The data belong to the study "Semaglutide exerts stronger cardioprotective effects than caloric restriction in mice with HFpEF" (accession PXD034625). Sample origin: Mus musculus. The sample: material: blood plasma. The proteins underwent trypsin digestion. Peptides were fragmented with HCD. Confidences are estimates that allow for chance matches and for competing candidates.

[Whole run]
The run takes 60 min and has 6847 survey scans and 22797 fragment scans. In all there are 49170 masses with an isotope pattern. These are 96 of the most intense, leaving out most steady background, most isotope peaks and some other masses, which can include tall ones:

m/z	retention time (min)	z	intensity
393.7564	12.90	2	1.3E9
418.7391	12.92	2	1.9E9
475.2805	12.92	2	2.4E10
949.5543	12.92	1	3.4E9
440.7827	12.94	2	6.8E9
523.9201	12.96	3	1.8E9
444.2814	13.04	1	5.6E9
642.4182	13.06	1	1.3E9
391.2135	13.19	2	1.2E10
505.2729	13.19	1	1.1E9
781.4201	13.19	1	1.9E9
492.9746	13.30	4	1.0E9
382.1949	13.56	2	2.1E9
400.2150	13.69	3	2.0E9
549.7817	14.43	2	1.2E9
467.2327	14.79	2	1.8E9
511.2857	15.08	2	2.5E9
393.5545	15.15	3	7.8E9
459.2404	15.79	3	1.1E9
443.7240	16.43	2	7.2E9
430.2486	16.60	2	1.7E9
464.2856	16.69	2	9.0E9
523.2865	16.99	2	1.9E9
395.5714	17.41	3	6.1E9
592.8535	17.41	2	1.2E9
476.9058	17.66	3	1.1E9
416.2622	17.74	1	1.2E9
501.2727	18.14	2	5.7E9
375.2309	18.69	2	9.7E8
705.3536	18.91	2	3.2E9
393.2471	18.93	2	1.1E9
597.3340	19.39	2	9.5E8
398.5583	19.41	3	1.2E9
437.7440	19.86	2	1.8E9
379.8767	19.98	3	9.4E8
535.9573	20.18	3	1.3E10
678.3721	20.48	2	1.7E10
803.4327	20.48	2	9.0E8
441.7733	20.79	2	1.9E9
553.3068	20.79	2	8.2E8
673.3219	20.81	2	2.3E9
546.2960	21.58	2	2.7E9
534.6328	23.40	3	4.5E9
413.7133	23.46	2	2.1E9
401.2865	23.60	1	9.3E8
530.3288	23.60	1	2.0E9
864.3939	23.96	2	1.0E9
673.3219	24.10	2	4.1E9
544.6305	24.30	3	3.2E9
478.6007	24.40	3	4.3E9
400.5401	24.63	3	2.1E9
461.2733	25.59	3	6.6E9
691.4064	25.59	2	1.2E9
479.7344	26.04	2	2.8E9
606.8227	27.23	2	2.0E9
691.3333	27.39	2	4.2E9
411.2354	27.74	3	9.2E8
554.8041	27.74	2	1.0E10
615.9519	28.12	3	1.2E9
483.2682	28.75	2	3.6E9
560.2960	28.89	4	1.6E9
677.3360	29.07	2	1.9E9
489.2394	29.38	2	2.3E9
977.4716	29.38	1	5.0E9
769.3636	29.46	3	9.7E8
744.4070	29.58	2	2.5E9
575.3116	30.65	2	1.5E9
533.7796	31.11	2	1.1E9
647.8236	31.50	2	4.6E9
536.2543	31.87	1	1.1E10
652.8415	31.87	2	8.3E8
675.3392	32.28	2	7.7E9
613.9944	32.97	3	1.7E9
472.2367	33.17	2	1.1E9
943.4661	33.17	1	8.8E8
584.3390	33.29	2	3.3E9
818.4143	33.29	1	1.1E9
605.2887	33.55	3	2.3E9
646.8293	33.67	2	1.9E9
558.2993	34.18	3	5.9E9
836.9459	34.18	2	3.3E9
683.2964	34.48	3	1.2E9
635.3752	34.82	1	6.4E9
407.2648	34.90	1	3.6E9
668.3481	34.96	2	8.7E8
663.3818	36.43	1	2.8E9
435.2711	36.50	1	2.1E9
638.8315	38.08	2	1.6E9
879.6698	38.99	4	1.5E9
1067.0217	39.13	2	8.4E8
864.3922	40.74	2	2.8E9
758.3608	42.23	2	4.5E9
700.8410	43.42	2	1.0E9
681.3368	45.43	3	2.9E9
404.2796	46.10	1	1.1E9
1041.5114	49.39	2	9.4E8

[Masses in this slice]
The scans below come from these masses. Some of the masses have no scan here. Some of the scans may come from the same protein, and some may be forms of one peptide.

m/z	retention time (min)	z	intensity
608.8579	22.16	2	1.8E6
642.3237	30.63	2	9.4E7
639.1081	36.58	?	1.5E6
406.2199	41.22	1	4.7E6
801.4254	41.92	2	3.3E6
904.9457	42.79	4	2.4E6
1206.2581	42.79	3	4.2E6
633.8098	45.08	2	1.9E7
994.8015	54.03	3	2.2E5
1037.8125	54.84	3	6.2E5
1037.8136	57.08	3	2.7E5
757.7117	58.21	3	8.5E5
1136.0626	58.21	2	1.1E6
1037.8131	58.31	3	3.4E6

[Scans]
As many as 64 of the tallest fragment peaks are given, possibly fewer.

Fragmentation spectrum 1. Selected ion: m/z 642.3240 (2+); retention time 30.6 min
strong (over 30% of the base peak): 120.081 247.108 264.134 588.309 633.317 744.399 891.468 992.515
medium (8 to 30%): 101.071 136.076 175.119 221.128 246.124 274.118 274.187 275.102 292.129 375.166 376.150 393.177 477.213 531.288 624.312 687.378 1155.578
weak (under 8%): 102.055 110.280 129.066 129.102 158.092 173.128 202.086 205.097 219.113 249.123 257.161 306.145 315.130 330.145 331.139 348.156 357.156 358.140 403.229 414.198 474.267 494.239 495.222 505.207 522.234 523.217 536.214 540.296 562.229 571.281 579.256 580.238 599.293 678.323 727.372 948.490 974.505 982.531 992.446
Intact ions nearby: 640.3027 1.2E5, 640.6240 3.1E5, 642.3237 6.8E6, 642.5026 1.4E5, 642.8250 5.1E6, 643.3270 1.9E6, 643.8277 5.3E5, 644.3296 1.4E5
Annotated peaks: y(1)+ +R at 175.119 | y(2)+ +V at 274.187 | y(3)+ +E at 403.229 | y(4)+ +A at 474.267 | y(5)+ +G at 531.288 | y(6)+ +G at 588.309 | y(7)+ +V at 687.378 | y(8)+ +G at 744.399 | y(9)+ +F at 891.468 | y(10)+ +T at 992.515 | y(11)+ +Y at 1155.578 | b(2)+ +QY at 292.129 | b(3)+ +T at 393.177 | y(1)-NH3+ at 158.092 | y(2)-NH3+ at 257.161 | y(6)-NH3+ at 571.281 | y(8)-NH3+ at 727.372 | y(10)-H2O+ at 974.505 | b(2)-H2O+ at 274.118 | b(2)-NH3+ at 275.102 | b(3)-H2O+ at 375.166 | b(3)-NH3+ at 376.150 | b(4)-H2O+ at 522.234 | b(4)-NH3+ at 523.217 | b(5)-H2O+ at 579.256 | b(5)-NH3+ at 580.238 | b(6)-H2O+ at 678.323 | b(10)-H2O+ at 992.446 | a(1)+ at 101.071 | a(2)+ at 264.134 | p-H2O++ at 633.317 | internal GA at 129.066 | internal FG at 205.097 | internal TF-CO at 221.128 | internal TF at 249.123 | internal TFG at 306.145 | internal GGAE at 315.130 | imm E at 102.055 | imm F at 120.081 | imm Y at 136.076
Shortlist:
1. QYTFGVGGAEVR - 99%

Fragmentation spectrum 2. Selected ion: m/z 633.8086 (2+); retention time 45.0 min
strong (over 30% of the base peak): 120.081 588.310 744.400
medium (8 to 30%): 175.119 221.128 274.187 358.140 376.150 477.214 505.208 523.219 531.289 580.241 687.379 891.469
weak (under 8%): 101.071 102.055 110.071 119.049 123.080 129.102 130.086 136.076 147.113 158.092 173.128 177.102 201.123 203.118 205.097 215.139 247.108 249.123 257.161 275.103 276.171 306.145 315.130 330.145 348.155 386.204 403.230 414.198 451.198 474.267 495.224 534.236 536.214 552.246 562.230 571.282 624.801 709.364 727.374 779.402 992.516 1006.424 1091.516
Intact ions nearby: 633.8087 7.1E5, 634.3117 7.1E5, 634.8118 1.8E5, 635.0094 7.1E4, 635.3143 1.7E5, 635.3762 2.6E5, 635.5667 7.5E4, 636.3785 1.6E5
Compared with scan 1, the neutral mass is about 17.03 Da lighter. Recurring here: that scan's y(3)+, y(4)+, y(5)+, y(6)+, y(7)+, y(8)+, y(9)+ and y(10)+. Shifted by that mass: scan 1's b(2)+ to 275.103, b(3)+ to 376.150.
Annotated peaks: y(1)+ +R at 175.119 | y(2)+ +V at 274.187 | y(3)+ +E at 403.230 | y(4)+ +A at 474.267 | y(5)+ +G at 531.289 | y(6)+ +G at 588.310 | y(7)+ +V at 687.379 | y(8)+ +G at 744.400 | y(9)+ +F at 891.469 | y(10)+ +T at 992.516 | b(2)+ +[-17.0265]-QY at 275.103 | b(3)+ +T at 376.150 | b(4)+ +F at 523.219 | b(5)+ +G at 580.241 | y(1)-NH3+ at 158.092 | y(2)-NH3+ at 257.161 | y(3)-NH3+ at 386.204 | y(6)-NH3+ at 571.282 | y(8)-NH3+ at 727.374 | b(3)-H2O+ at 358.140 | b(4)-H2O+ at 505.208 | b(5)-H2O+ at 562.230 | a(2)+ at 247.108 | a(3)+ at 348.155 | a(4)+ at 495.224 | a(5)+ at 552.246 | p-H2O++ at 624.801 | internal FG-CO at 177.102 | internal FG at 205.097 | internal TF-CO at 221.128 | internal TF at 249.123 | internal TFG at 306.145 | internal GGAE at 315.130 | imm Q at 101.071 | imm E at 102.055 | imm F at 120.081 | imm Y at 136.076
Shortlist:
1. [-17.0265]-QYTFGVGGAEVR - 99%

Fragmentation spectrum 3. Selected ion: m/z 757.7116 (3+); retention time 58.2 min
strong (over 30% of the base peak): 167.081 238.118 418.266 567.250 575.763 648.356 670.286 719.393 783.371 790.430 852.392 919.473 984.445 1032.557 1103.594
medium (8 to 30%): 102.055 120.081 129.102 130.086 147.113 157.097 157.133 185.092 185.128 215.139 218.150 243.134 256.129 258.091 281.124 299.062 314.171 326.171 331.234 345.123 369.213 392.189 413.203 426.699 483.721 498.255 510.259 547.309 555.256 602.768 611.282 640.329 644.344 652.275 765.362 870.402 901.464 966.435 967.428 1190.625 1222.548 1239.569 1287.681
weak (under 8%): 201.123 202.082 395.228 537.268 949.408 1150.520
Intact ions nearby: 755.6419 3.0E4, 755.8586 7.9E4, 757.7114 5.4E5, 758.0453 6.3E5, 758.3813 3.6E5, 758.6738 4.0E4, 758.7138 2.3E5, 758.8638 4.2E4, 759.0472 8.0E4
Annotated peaks: y(1)+ +K at 147.113 | y(2)+ +A at 218.150 | y(3)+ +L at 331.234 | y(4)+ +S at 418.266 | y(5)+ +E at 547.309 | y(6)+ +T at 648.356 | y(7)+ +A at 719.393 | y(8)+ +A at 790.430 | y(9)+ +E at 919.473 | y(10)+ +L at 1032.557 | y(11)+ +A at 1103.594 | y(12)+ +S at 1190.625 | y(13)+ +P at 1287.681 | y(13)++ at 644.344 | b(2)+ +C[+57.0215]P at 258.091 | b(3)+ +S at 345.123 | b(5)+ +PI at 555.256 | b(6)+ +D at 670.286 | b(7)+ +L at 783.371 | b(8)+ +S at 870.402 | b(9)+ +N at 984.445 | b(12)+ +PSA at 1239.569 | y(1)-H2O+ at 129.102 | y(1)-NH3+ at 130.086 | y(2)-NH3+ at 201.123 | y(9)-H2O+ at 901.464 | b(6)-H2O+ at 652.275 | b(7)-H2O+ at 765.362 | b(8)-H2O+ at 852.392 | b(9)-H2O+ at 966.435 | b(11)-H2O+ at 1150.520 | b(12)-NH3+ at 1222.548 | internal PS-CO at 157.097 | internal AL-CO at 157.133 | internal PS-H2O at 167.081 | internal PS at 185.092 | internal AL at 185.128 | internal SN at 202.082 | internal LE-CO at 215.139 | internal PSA-H2O at 238.118 | internal LE at 243.134 | internal PSA at 256.129 | internal ALE at 314.171 | internal PID at 326.171 | internal PSAL at 369.213 | internal PSPI at 395.228 | internal SPID at 413.203 | internal PSALE at 498.255 | internal PSPID at 510.259 | internal PIDLSN at 640.329 | imm E at 102.055
Shortlist:
1. C[+57.0215]PSPIDLSNPSALEAATESLAK - 95%

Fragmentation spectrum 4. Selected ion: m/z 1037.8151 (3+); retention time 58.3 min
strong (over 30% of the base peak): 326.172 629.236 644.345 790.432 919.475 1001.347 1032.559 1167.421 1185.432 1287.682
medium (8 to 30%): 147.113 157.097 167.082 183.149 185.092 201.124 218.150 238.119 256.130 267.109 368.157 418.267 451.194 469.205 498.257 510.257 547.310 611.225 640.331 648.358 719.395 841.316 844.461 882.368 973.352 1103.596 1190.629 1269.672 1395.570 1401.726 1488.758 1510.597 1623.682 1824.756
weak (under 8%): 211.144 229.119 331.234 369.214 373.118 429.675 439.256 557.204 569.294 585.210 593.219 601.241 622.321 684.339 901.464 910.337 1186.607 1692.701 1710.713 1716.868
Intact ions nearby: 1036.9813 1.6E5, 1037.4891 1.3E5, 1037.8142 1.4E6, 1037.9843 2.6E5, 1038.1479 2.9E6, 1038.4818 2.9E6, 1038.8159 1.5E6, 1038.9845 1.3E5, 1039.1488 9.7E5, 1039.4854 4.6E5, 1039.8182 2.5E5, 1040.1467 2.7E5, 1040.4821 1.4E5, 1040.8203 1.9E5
Compared with scan 3, this peptide measures about 840.31 Da heavier. The peaks in common include that scan's y(7)+, y(8)+, y(9)+, y(10)+, y(11)+, y(12)+, y(13)+ and y(13)++. Shifted by that mass: that scan's b(3)+ to 1185.432 (b(10)+ here), b(5)+ to 1395.570 (b(12)+ here), b(6)+ to 1510.597 (b(13)+ here), b(7)+ to 1623.682 (b(14)+ here), b(8)+ to 1710.713 (b(15)+ here).
Annotated peaks: y(1)+ +K at 147.113 | y(2)+ +A at 218.150 | y(3)+ +L at 331.234 | y(4)+ +S at 418.267 | y(5)+ +E at 547.310 | y(6)+ +T at 648.358 | y(7)+ +A at 719.395 | y(8)+ +A at 790.432 | y(9)+ +E at 919.475 | y(10)+ +L at 1032.559 | y(11)+ +A at 1103.596 | y(12)+ +S at 1190.629 | y(13)+ +P at 1287.682 | y(13)++ at 644.345 | y(14)+ +N at 1401.726 | y(15)+ +S at 1488.758 | y(17)+ +DL at 1716.868 | b(2)+ +[+27.9949]-TH at 267.109 | b(3)+ +T at 368.157 | b(4)+ +T at 469.205 | b(5)+ +C[+57.0215] at 629.236 | b(7)+ +PD at 841.316 | b(8)+ +C[+57.0215] at 1001.347 | b(10)+ +PS at 1185.432 | b(10)++ at 593.219 | b(12)+ +PI at 1395.570 | b(13)+ +D at 1510.597 | b(14)+ +L at 1623.682 | b(15)+ +S at 1710.713 | b(16)+ +N at 1824.756 | y(2)-NH3+ at 201.124 | y(9)-H2O+ at 901.464 | y(13)-H2O+ at 1269.672 | b(4)-H2O+ at 451.194 | b(5)-H2O+ at 611.225 | b(10)-H2O+ at 1167.421 | b(15)-H2O+ at 1692.701 | a(5)+ at 601.241 | a(8)+ at 973.352 | internal PS-CO at 157.097 | internal PS-H2O at 167.082 | internal PI-CO at 183.149 | internal PS at 185.092 | internal PI at 211.144 | internal ID at 229.119 | internal PSA-H2O at 238.119 | internal PSA at 256.130 | internal PID at 326.172 | internal PSAL at 369.214 | internal C[+57.0215]PD at 373.118 | internal PIDL at 439.256 | internal PSALE at 498.257 | internal PSPID at 510.257 | internal PDC[+57.0215]PS at 557.204 | internal PSALEA at 569.294 | internal PIDLSN at 640.331
Shortlist:
1. [+27.9949]-THTTC[+57.0215]PDC[+57.0215]PSPIDLSNPSALEAATESLAK - 70%
2. T[+27.9949]HTTC[+57.0215]PDC[+57.0215]PSPIDLSNPSALEAATESLAK - 15%
3. other - 15%

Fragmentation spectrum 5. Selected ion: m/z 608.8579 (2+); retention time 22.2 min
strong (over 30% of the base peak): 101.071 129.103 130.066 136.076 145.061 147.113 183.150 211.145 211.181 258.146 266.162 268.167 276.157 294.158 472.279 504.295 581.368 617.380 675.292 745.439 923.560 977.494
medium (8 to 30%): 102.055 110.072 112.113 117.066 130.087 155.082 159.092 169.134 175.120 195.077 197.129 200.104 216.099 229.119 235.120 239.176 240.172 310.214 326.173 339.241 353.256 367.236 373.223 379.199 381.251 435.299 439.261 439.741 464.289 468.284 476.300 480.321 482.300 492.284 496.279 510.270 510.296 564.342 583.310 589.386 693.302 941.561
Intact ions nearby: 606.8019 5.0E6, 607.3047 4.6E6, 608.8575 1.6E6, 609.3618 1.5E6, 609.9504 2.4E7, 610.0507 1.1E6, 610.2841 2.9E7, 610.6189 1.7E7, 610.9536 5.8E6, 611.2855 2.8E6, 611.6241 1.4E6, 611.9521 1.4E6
Annotated peaks: y(1)+ +K at 147.113 | y(2)+ +E at 276.157 | y(4)+ +PV at 472.279 | y(8)+ at 923.560 | b(2)+ +H[+57.0215]V at 294.158 | b(4)+ +PL at 504.295 | b(5)+ +I at 617.380 | b(6)+ +Q at 745.439 | b(6)++ at 373.223 | b(8)+ +PV at 941.561 | y(1)-H2O+ at 129.103 | y(1)-NH3+ at 130.087 | y(2)-H2O+ at 258.146 | y(5)-NH3+ at 583.310 | a(2)+ at 266.162 | a(4)+ at 476.300 | a(5)+ at 589.386 | internal VPL at 310.214 | internal PVE at 326.173 | imm Q at 101.071 | imm E at 102.055 | imm H at 110.072
Shortlist:
1. H[+57.0215]VPLIQPVEK - 60%
2. [+57.0215]-HVPLIQPVEK - 5%
3. other - 35%

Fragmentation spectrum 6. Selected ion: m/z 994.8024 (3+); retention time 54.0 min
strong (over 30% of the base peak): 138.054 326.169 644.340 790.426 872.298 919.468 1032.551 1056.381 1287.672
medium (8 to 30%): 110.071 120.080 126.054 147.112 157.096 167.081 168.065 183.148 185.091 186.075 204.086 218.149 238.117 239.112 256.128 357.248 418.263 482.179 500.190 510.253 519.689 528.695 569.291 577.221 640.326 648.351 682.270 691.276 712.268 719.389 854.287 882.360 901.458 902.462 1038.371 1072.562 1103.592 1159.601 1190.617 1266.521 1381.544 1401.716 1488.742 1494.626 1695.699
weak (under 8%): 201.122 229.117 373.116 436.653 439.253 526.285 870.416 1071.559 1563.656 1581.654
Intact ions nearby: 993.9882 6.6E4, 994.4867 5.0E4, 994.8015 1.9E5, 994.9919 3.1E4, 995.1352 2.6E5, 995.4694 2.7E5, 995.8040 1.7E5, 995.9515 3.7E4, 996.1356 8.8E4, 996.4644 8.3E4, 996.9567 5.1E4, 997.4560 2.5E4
Compared with scan 3, the neutral mass is about 711.27 Da heavier. Recurring here: that scan's y(7)+, y(8)+, y(9)+, y(10)+, y(11)+, y(12)+, y(13)+ and y(13)++. Shifted by that mass: scan 3's b(3)+ to 1056.381 (b(9)+ here), b(5)+ to 1266.521 (b(11)+ here), b(6)+ to 1381.544 (b(12)+ here), b(7)+ to 1494.626 (b(13)+ here), b(8)+ to 1581.654 (b(14)+ here).
Annotated peaks: y(1)+ +K at 147.112 | y(2)+ +A at 218.149 | y(4)+ +SL at 418.263 | y(6)+ +TE at 648.351 | y(7)+ +A at 719.389 | y(8)+ +A at 790.426 | y(9)+ +E at 919.468 | y(10)+ +L at 1032.551 | y(11)+ +A at 1103.592 | y(12)+ +S at 1190.617 | y(13)+ +P at 1287.672 | y(13)++ at 644.340 | y(14)+ +N at 1401.716 | y(15)+ +S at 1488.742 | b(2)+ +HT at 239.112 | b(4)+ +TC[+57.0215] at 500.190 | b(6)+ +PD at 712.268 | b(7)+ +C[+57.0215] at 872.298 | b(7)++ at 436.653 | b(9)+ +PS at 1056.381 | b(9)++ at 528.695 | b(10)++ +P at 577.221 | b(11)+ +I at 1266.521 | b(12)+ +D at 1381.544 | b(12)++ at 691.276 | b(13)+ +L at 1494.626 | b(14)+ +S at 1581.654 | b(15)+ +N at 1695.699 | y(2)-NH3+ at 201.122 | y(9)-H2O+ at 901.458 | b(4)-H2O+ at 482.179 | b(7)-H2O+ at 854.287 | b(9)-H2O+ at 1038.371 | b(9)-H2O++ at 519.689 | b(12)-H2O++ at 682.270 | b(14)-H2O+ at 1563.656 | internal PS-CO at 157.096 | internal PS-H2O at 167.081 | internal PS at 185.091 | internal ID at 229.117 | internal PSA-H2O at 238.117 | internal PSA at 256.128 | internal PID at 326.169 | internal C[+57.0215]PD at 373.116 | internal PIDL at 439.253 | internal PSPID at 510.253 | internal PIDLS at 526.285 | internal PSALEA at 569.291 | internal PIDLSN at 640.326 | imm H at 110.071 | y(9)-H2O+ M+1 at 902.462
Shortlist:
1. HTTC[+57.0215]PDC[+57.0215]PSPIDLSNPSALEAATESLAK - 99%

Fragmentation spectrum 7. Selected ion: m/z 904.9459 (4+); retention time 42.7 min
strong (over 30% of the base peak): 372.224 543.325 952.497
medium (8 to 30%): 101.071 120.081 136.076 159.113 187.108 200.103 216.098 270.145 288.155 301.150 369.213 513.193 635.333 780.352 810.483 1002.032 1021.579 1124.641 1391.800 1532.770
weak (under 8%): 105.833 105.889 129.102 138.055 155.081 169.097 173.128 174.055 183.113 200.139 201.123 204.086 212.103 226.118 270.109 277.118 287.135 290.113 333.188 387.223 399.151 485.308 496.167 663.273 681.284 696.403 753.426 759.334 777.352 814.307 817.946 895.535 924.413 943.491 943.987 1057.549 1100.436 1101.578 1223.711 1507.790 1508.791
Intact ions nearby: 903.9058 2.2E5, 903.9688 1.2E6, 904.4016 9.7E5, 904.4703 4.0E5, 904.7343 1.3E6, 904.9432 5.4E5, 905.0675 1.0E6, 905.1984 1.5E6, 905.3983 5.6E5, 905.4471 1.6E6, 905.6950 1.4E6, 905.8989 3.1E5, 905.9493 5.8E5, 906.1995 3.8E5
Annotated peaks: y(3)+ +PQK at 372.224 | y(4)+ +L at 485.308 | y(8)+ at 895.535 | y(10)+ +TQ at 1124.641 | y(11)+ +V at 1223.711 | y(13)+ +PA at 1391.800 | y(13)++ at 696.403 | y(14)++ +N at 753.426 | y(15)++ +E at 817.946 | y(18)++ +PGD at 952.497 | y(18)+++ at 635.333 | y(19)++ +V at 1002.032 | y(21)++ +AQ at 1101.578 | b(2)+ +SV at 187.108 | b(3)+ +T at 288.155 | b(4)+ +V at 387.223 | b(7)+ +TC[+57.0215]E at 777.352 | b(8)+ +F at 924.413 | y(1)-H2O+ at 129.102 | y(18)-H2O++ at 943.491 | y(18)-NH3++ at 943.987 | y(20)-NH3++ at 1057.549 | b(2)-H2O+ at 169.097 | b(3)-H2O+ at 270.145 | b(4)-H2O+ at 369.213 | b(7)-H2O+ at 759.334 | a(2)+ at 159.113 | internal PG at 155.081 | internal VT-CO at 173.128 | internal VT-H2O at 183.113 | internal QA at 200.103 | internal VT at 201.123 | internal NP at 212.103 | internal SQ at 216.098 | internal PQ at 226.118 | internal PGD at 270.109 | internal EF at 277.118 | internal SQA at 287.135 | internal PGDE at 399.151 | internal PGDEN at 513.193 | imm Q at 101.071 | imm F at 120.081
Shortlist:
1. SVTVTC[+57.0215]EFFESQAQVPGDENPAVTQGPQKLPQK - 99%

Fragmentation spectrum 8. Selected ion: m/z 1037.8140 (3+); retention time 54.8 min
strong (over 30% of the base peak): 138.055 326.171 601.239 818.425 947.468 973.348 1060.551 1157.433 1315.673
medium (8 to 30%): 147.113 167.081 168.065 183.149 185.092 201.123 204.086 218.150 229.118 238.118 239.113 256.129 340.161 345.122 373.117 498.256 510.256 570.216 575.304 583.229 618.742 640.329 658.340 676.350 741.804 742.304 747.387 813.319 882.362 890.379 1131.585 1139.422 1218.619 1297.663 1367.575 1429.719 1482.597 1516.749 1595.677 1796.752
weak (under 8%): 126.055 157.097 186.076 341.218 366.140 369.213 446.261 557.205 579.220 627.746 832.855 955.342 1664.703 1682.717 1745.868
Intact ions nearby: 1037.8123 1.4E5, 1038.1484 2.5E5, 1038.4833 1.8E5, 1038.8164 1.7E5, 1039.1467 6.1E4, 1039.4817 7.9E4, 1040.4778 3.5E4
Annotated peaks: y(1)+ +K at 147.113 | y(2)+ +A at 218.150 | y(4)+ +S[+27.9949]L at 446.261 | y(5)+ +E at 575.304 | y(6)+ +T at 676.350 | y(7)+ +A at 747.387 | y(8)+ +A at 818.425 | y(9)+ +E at 947.468 | y(10)+ +L at 1060.551 | y(11)+ +A at 1131.585 | y(12)+ +S at 1218.619 | y(13)+ +P at 1315.673 | y(13)++ at 658.340 | y(14)+ +N at 1429.719 | y(15)+ +S at 1516.749 | b(2)+ +TH at 239.113 | b(3)+ +T at 340.161 | b(5)+ +TC[+57.0215] at 601.239 | b(7)+ +PD at 813.319 | b(8)+ +C[+57.0215] at 973.348 | b(10)+ +PS at 1157.433 | b(10)++ at 579.220 | b(11)++ +P at 627.746 | b(12)+ +I at 1367.575 | b(13)+ +D at 1482.597 | b(13)++ at 741.804 | b(14)+ +L at 1595.677 | b(15)+ +S at 1682.717 | b(16)+ +N at 1796.752 | y(2)-NH3+ at 201.123 | y(13)-H2O+ at 1297.663 | b(5)-H2O+ at 583.229 | b(8)-H2O+ at 955.342 | b(10)-H2O+ at 1139.422 | b(10)-H2O++ at 570.216 | b(11)-H2O++ at 618.742 | b(15)-H2O+ at 1664.703 | b(15)-H2O++ at 832.855 | internal PS-CO at 157.097 | internal PS-H2O at 167.081 | internal PS at 185.092 | internal ID at 229.118 | internal PSA-H2O at 238.118 | internal PSA at 256.129 | internal PID at 326.171 | internal C[+57.0215]PS at 345.122 | internal PSAL at 369.213 | internal C[+57.0215]PD at 373.117 | internal PSALE at 498.256 | internal PSPID at 510.256 | internal PDC[+57.0215]PS at 557.205 | internal PIDLSN at 640.329 | b(13)++ M+1 at 742.304
Shortlist:
1. THTTC[+57.0215]PDC[+57.0215]PSPIDLSNPSALEAATES[+27.9949]LAK - 85%
2. other - 15%

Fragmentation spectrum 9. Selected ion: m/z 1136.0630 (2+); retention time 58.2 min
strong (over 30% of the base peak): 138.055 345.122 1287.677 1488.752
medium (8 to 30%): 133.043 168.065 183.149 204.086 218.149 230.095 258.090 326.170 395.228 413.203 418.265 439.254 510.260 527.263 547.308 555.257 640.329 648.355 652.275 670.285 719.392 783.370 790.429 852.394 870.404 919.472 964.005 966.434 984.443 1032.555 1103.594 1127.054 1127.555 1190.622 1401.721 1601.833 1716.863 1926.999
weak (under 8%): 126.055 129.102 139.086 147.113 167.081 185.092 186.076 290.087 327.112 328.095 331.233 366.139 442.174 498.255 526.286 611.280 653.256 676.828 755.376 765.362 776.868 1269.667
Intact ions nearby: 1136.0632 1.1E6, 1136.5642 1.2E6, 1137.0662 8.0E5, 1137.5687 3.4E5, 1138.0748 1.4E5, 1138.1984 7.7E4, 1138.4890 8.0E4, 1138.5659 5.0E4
The same neutral mass as scan 3, at another charge and at about the same time. Recurring here: that scan's y(6)+, y(7)+, y(8)+, y(9)+, y(10)+, y(11)+, y(12)+ and y(13)+.
Annotated peaks: y(1)+ +K at 147.113 | y(2)+ +A at 218.149 | y(3)+ +L at 331.233 | y(4)+ +S at 418.265 | y(5)+ +E at 547.308 | y(6)+ +T at 648.355 | y(7)+ +A at 719.392 | y(8)+ +A at 790.429 | y(9)+ +E at 919.472 | y(10)+ +L at 1032.555 | y(11)+ +A at 1103.594 | y(12)+ +S at 1190.622 | y(13)+ +P at 1287.677 | y(14)+ +N at 1401.721 | y(15)+ +S at 1488.752 | y(16)+ +L at 1601.833 | y(17)+ +D at 1716.863 | y(19)+ +PI at 1926.999 | y(19)++ at 964.005 | b(2)+ +C[+57.0215]P at 258.090 | b(3)+ +S at 345.122 | b(4)+ +P at 442.174 | b(5)+ +I at 555.257 | b(6)+ +D at 670.285 | b(7)+ +L at 783.370 | b(8)+ +S at 870.404 | b(9)+ +N at 984.443 | y(1)-H2O+ at 129.102 | y(13)-H2O+ at 1269.667 | b(3)-H2O+ at 327.112 | b(6)-H2O+ at 652.275 | b(7)-H2O+ at 765.362 | b(8)-H2O+ at 852.394 | b(9)-H2O+ at 966.434 | a(1)+ at 133.043 | a(2)+ at 230.095 | a(5)+ at 527.263 | a(7)+ at 755.376 | p-H2O++ at 1127.054 | p-NH3++ at 1127.555 | internal PS-H2O at 167.081 | internal PS at 185.092 | internal PID at 326.170 | internal PSPI at 395.228 | internal SPID at 413.203 | internal PIDL at 439.254 | internal PSALE at 498.255 | internal PIDLS at 526.286 | internal PIDLSN at 640.329
Shortlist:
1. C[+57.0215]PSPIDLSNPSALEAATESLAK - 99%

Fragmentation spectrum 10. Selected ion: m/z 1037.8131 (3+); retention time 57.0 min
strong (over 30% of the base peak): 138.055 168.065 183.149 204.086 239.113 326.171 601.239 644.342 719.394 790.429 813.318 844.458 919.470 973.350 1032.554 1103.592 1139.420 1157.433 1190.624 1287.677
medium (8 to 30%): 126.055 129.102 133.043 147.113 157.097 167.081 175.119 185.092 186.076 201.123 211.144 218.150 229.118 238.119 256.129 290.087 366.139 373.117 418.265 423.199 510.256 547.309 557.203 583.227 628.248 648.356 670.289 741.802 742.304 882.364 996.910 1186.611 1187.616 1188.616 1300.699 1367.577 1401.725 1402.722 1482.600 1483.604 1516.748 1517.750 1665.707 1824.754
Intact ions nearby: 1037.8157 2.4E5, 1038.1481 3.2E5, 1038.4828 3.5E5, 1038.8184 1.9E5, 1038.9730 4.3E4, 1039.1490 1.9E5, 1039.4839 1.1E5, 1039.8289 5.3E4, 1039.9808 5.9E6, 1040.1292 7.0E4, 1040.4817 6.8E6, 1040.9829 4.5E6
Same precursor as scan 8, but 2 min later. A modification may sit on another residue here, which would move the fragments between the two sites. Shared peaks include that scan's b(8)+, b(10)+, b(12)+, b(13)+, b(13)++, y(1)+, y(2)+ and y(15)+.
Annotated peaks: y(1)+ +K at 147.113 | y(2)+ +A at 218.150 | y(4)+ +SL at 418.265 | y(5)+ +E at 547.309 | y(6)+ +T at 648.356 | y(7)+ +A at 719.394 | y(8)+ +A at 790.429 | y(9)+ +E at 919.470 | y(10)+ +L at 1032.554 | y(11)+ +A at 1103.592 | y(12)+ +S at 1190.624 | y(13)+ +P at 1287.677 | y(13)++ at 644.342 | y(14)+ +N at 1401.725 | y(15)+ +S[+27.9949] at 1516.748 | b(2)+ +TH at 239.113 | b(5)+ +TTC[+57.0215] at 601.239 | b(7)+ +PD at 813.318 | b(8)+ +C[+57.0215] at 973.350 | b(10)+ +PS at 1157.433 | b(12)+ +PI at 1367.577 | b(13)+ +D at 1482.600 | b(13)++ at 741.802 | b(16)+ +LS[+27.9949]N at 1824.754 | y(1)-H2O+ at 129.102 | y(2)-NH3+ at 201.123 | b(4)-H2O+ at 423.199 | b(5)-H2O+ at 583.227 | b(10)-H2O+ at 1139.420 | internal PS-CO at 157.097 | internal PS-H2O at 167.081 | internal PI-CO at 183.149 | internal PS at 185.092 | internal PI at 211.144 | internal ID at 229.118 | internal PSA-H2O at 238.119 | internal PSA at 256.129 | internal PID at 326.171 | internal C[+57.0215]PD at 373.117 | internal PSPID at 510.256 | internal PDC[+57.0215]PS at 557.203 | imm C(cam) at 133.043 | b(13)++ M+1 at 742.304 | y(14)+ M+1 at 1402.722 | b(13)+ M+1 at 1483.604 | y(15)+ M+1 at 1517.750
Shortlist:
1. THTTC[+57.0215]PDC[+57.0215]PSPIDLS[+27.9949]NPSALEAATESLAK - 90%

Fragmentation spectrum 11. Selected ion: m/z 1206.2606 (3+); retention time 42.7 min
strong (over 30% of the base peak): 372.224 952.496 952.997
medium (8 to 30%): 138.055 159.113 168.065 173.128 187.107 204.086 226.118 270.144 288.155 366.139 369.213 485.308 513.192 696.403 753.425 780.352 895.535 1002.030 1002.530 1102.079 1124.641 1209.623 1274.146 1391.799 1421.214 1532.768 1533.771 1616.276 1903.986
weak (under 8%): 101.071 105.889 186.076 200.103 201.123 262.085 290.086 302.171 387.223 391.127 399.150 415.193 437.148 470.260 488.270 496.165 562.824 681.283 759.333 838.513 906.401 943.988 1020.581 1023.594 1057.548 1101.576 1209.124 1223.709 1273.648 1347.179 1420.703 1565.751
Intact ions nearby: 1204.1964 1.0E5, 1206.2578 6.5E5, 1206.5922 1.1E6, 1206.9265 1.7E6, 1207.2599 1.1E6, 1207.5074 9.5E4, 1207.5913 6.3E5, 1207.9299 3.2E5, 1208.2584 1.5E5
Same neutral mass as scan 7, at another charge and at about the same time. Recurring here: that scan's y(10)+, y(11)+, y(13)+, y(13)++, y(14)++, y(18)++, y(19)++ and y(21)++.
Annotated peaks: y(3)+ +PQK at 372.224 | y(4)+ +L at 485.308 | y(7)+ +PQK at 838.513 | y(8)+ +G at 895.535 | y(9)+ +Q at 1023.594 | y(10)+ +T at 1124.641 | y(10)++ at 562.824 | y(11)+ +V at 1223.709 | y(13)+ +PA at 1391.799 | y(13)++ at 696.403 | y(14)++ +N at 753.425 | y(18)+ at 1903.986 | y(18)++ at 952.496 | y(19)++ +V at 1002.030 | y(21)++ +AQ at 1101.576 | y(23)++ +SQ at 1209.124 | y(24)++ +E at 1273.648 | y(25)++ +F at 1347.179 | y(26)++ +F at 1420.703 | b(2)+ +SV at 187.107 | b(3)+ +T at 288.155 | b(4)+ +V at 387.223 | b(5)+ +T at 488.270 | y(18)-NH3++ at 943.988 | y(20)-NH3++ at 1057.548 | b(3)-H2O+ at 270.144 | b(4)-H2O+ at 369.213 | b(5)-H2O+ at 470.260 | b(7)-H2O+ at 759.333 | b(8)-H2O+ at 906.401 | a(2)+ at 159.113 | internal VT-CO at 173.128 | internal QA at 200.103 | internal VT at 201.123 | internal PQ at 226.118 | internal TC[+57.0215] at 262.085 | internal TVT at 302.171 | internal TC[+57.0215]E at 391.127 | internal PGDE at 399.150 | internal SQAQ at 415.193 | internal C[+57.0215]EF at 437.148 | internal PGDEN at 513.192 | imm Q at 101.071 | y(18)++ M+1 at 952.997 | y(19)++ M+1 at 1002.530 | y(21)++ M+1 at 1102.079 | y(23)++ M+1 at 1209.623 | y(24)++ M+1 at 1274.146 | y(26)++ M+1 at 1421.214
Shortlist:
1. SVTVTC[+57.0215]EFFESQAQVPGDENPAVTQGPQKLPQK - 99%

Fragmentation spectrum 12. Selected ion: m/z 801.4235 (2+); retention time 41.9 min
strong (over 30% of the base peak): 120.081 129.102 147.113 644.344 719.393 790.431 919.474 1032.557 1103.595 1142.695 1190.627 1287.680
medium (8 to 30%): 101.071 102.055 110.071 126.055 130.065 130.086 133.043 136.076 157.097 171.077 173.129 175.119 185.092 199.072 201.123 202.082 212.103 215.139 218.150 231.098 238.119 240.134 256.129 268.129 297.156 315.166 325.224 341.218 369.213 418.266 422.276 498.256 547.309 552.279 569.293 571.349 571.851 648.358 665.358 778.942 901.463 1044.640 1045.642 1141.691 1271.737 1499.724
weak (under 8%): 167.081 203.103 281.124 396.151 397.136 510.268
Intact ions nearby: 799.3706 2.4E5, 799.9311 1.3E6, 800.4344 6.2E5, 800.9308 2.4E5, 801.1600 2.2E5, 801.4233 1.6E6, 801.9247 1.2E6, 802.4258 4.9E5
Against scan 9, the neutral mass is about 669.28 Da lighter. Shared peaks include that scan's y(6)+, y(7)+, y(8)+, y(9)+, y(10)+, y(11)+, y(12)+ and y(13)+. Shifted by that mass: that scan's b(8)+ to 201.123 (b(2)+ here), b(9)+ to 315.166 (b(3)+ here).
Annotated peaks: y(1)+ +K at 147.113 | y(2)+ +A at 218.150 | y(4)+ +SL at 418.266 | y(5)+ +E at 547.309 | y(6)+ +T at 648.358 | y(7)+ +A at 719.393 | y(8)+ +A at 790.431 | y(9)+ +E at 919.474 | y(10)+ +L at 1032.557 | y(11)+ +A at 1103.595 | y(12)+ +S at 1190.627 | y(13)+ +P at 1287.680 | y(13)++ at 644.344 | b(2)+ +LS at 201.123 | b(3)+ +N at 315.166 | y(1)-H2O+ at 129.102 | y(1)-NH3+ at 130.086 | y(9)-H2O+ at 901.463 | b(3)-H2O+ at 297.156 | b(6)-H2O+ at 552.279 | b(7)-H2O+ at 665.358 | a(2)+ at 173.129 | internal PS-CO at 157.097 | internal PS-H2O at 167.081 | internal PS at 185.092 | internal SN at 202.082 | internal TE-CO at 203.103 | internal NP at 212.103 | internal TE at 231.098 | internal PSA-H2O at 238.119 | internal PSA at 256.129 | internal PSAL at 369.213 | internal PSALE at 498.256 | internal PSALEA at 569.293 | imm E at 102.055
Shortlist:
1. LSNPSALEAATESLAK - 99%

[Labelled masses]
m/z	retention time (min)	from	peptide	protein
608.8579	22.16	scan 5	H[+57.0215]VPLIQPVEK (uncertain)	Fetub, if the peptide is right
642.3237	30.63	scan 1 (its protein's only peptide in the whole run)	QYTFGVGGAEVR	Crp (rests on one peptide)
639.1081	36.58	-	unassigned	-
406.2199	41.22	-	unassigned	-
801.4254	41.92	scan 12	LSNPSALEAATESLAK	Fetub
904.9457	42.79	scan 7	SVTVTC[+57.0215]EFFESQAQVPGDENPAVTQGPQKLPQK	Fetub
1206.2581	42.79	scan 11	SVTVTC[+57.0215]EFFESQAQVPGDENPAVTQGPQKLPQK	Fetub
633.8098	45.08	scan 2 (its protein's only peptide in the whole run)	[-17.0265]-QYTFGVGGAEVR	Crp (rests on one peptide)
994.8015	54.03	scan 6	HTTC[+57.0215]PDC[+57.0215]PSPIDLSNPSALEAATESLAK	Fetub
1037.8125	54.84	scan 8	THTTC[+57.0215]PDC[+57.0215]PSPIDLSNPSALEAATES[+27.9949]LAK	Fetub
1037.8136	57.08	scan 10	THTTC[+57.0215]PDC[+57.0215]PSPIDLS[+27.9949]NPSALEAATESLAK	Fetub
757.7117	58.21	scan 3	C[+57.0215]PSPIDLSNPSALEAATESLAK	Fetub
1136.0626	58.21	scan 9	C[+57.0215]PSPIDLSNPSALEAATESLAK	Fetub
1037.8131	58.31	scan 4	[+27.9949]-THTTC[+57.0215]PDC[+57.0215]PSPIDLSNPSALEAATESLAK (site uncertain)	Fetub

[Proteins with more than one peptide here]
- Scans 3, 4, 6, 7, 8, 9, 10, 11 and 12: 5 peptides of Fetuin-B (Fetub, Q9QXC1). These scans cover residues 150-178 and 258-290 of its 388 residues. Scan 5 may belong here too.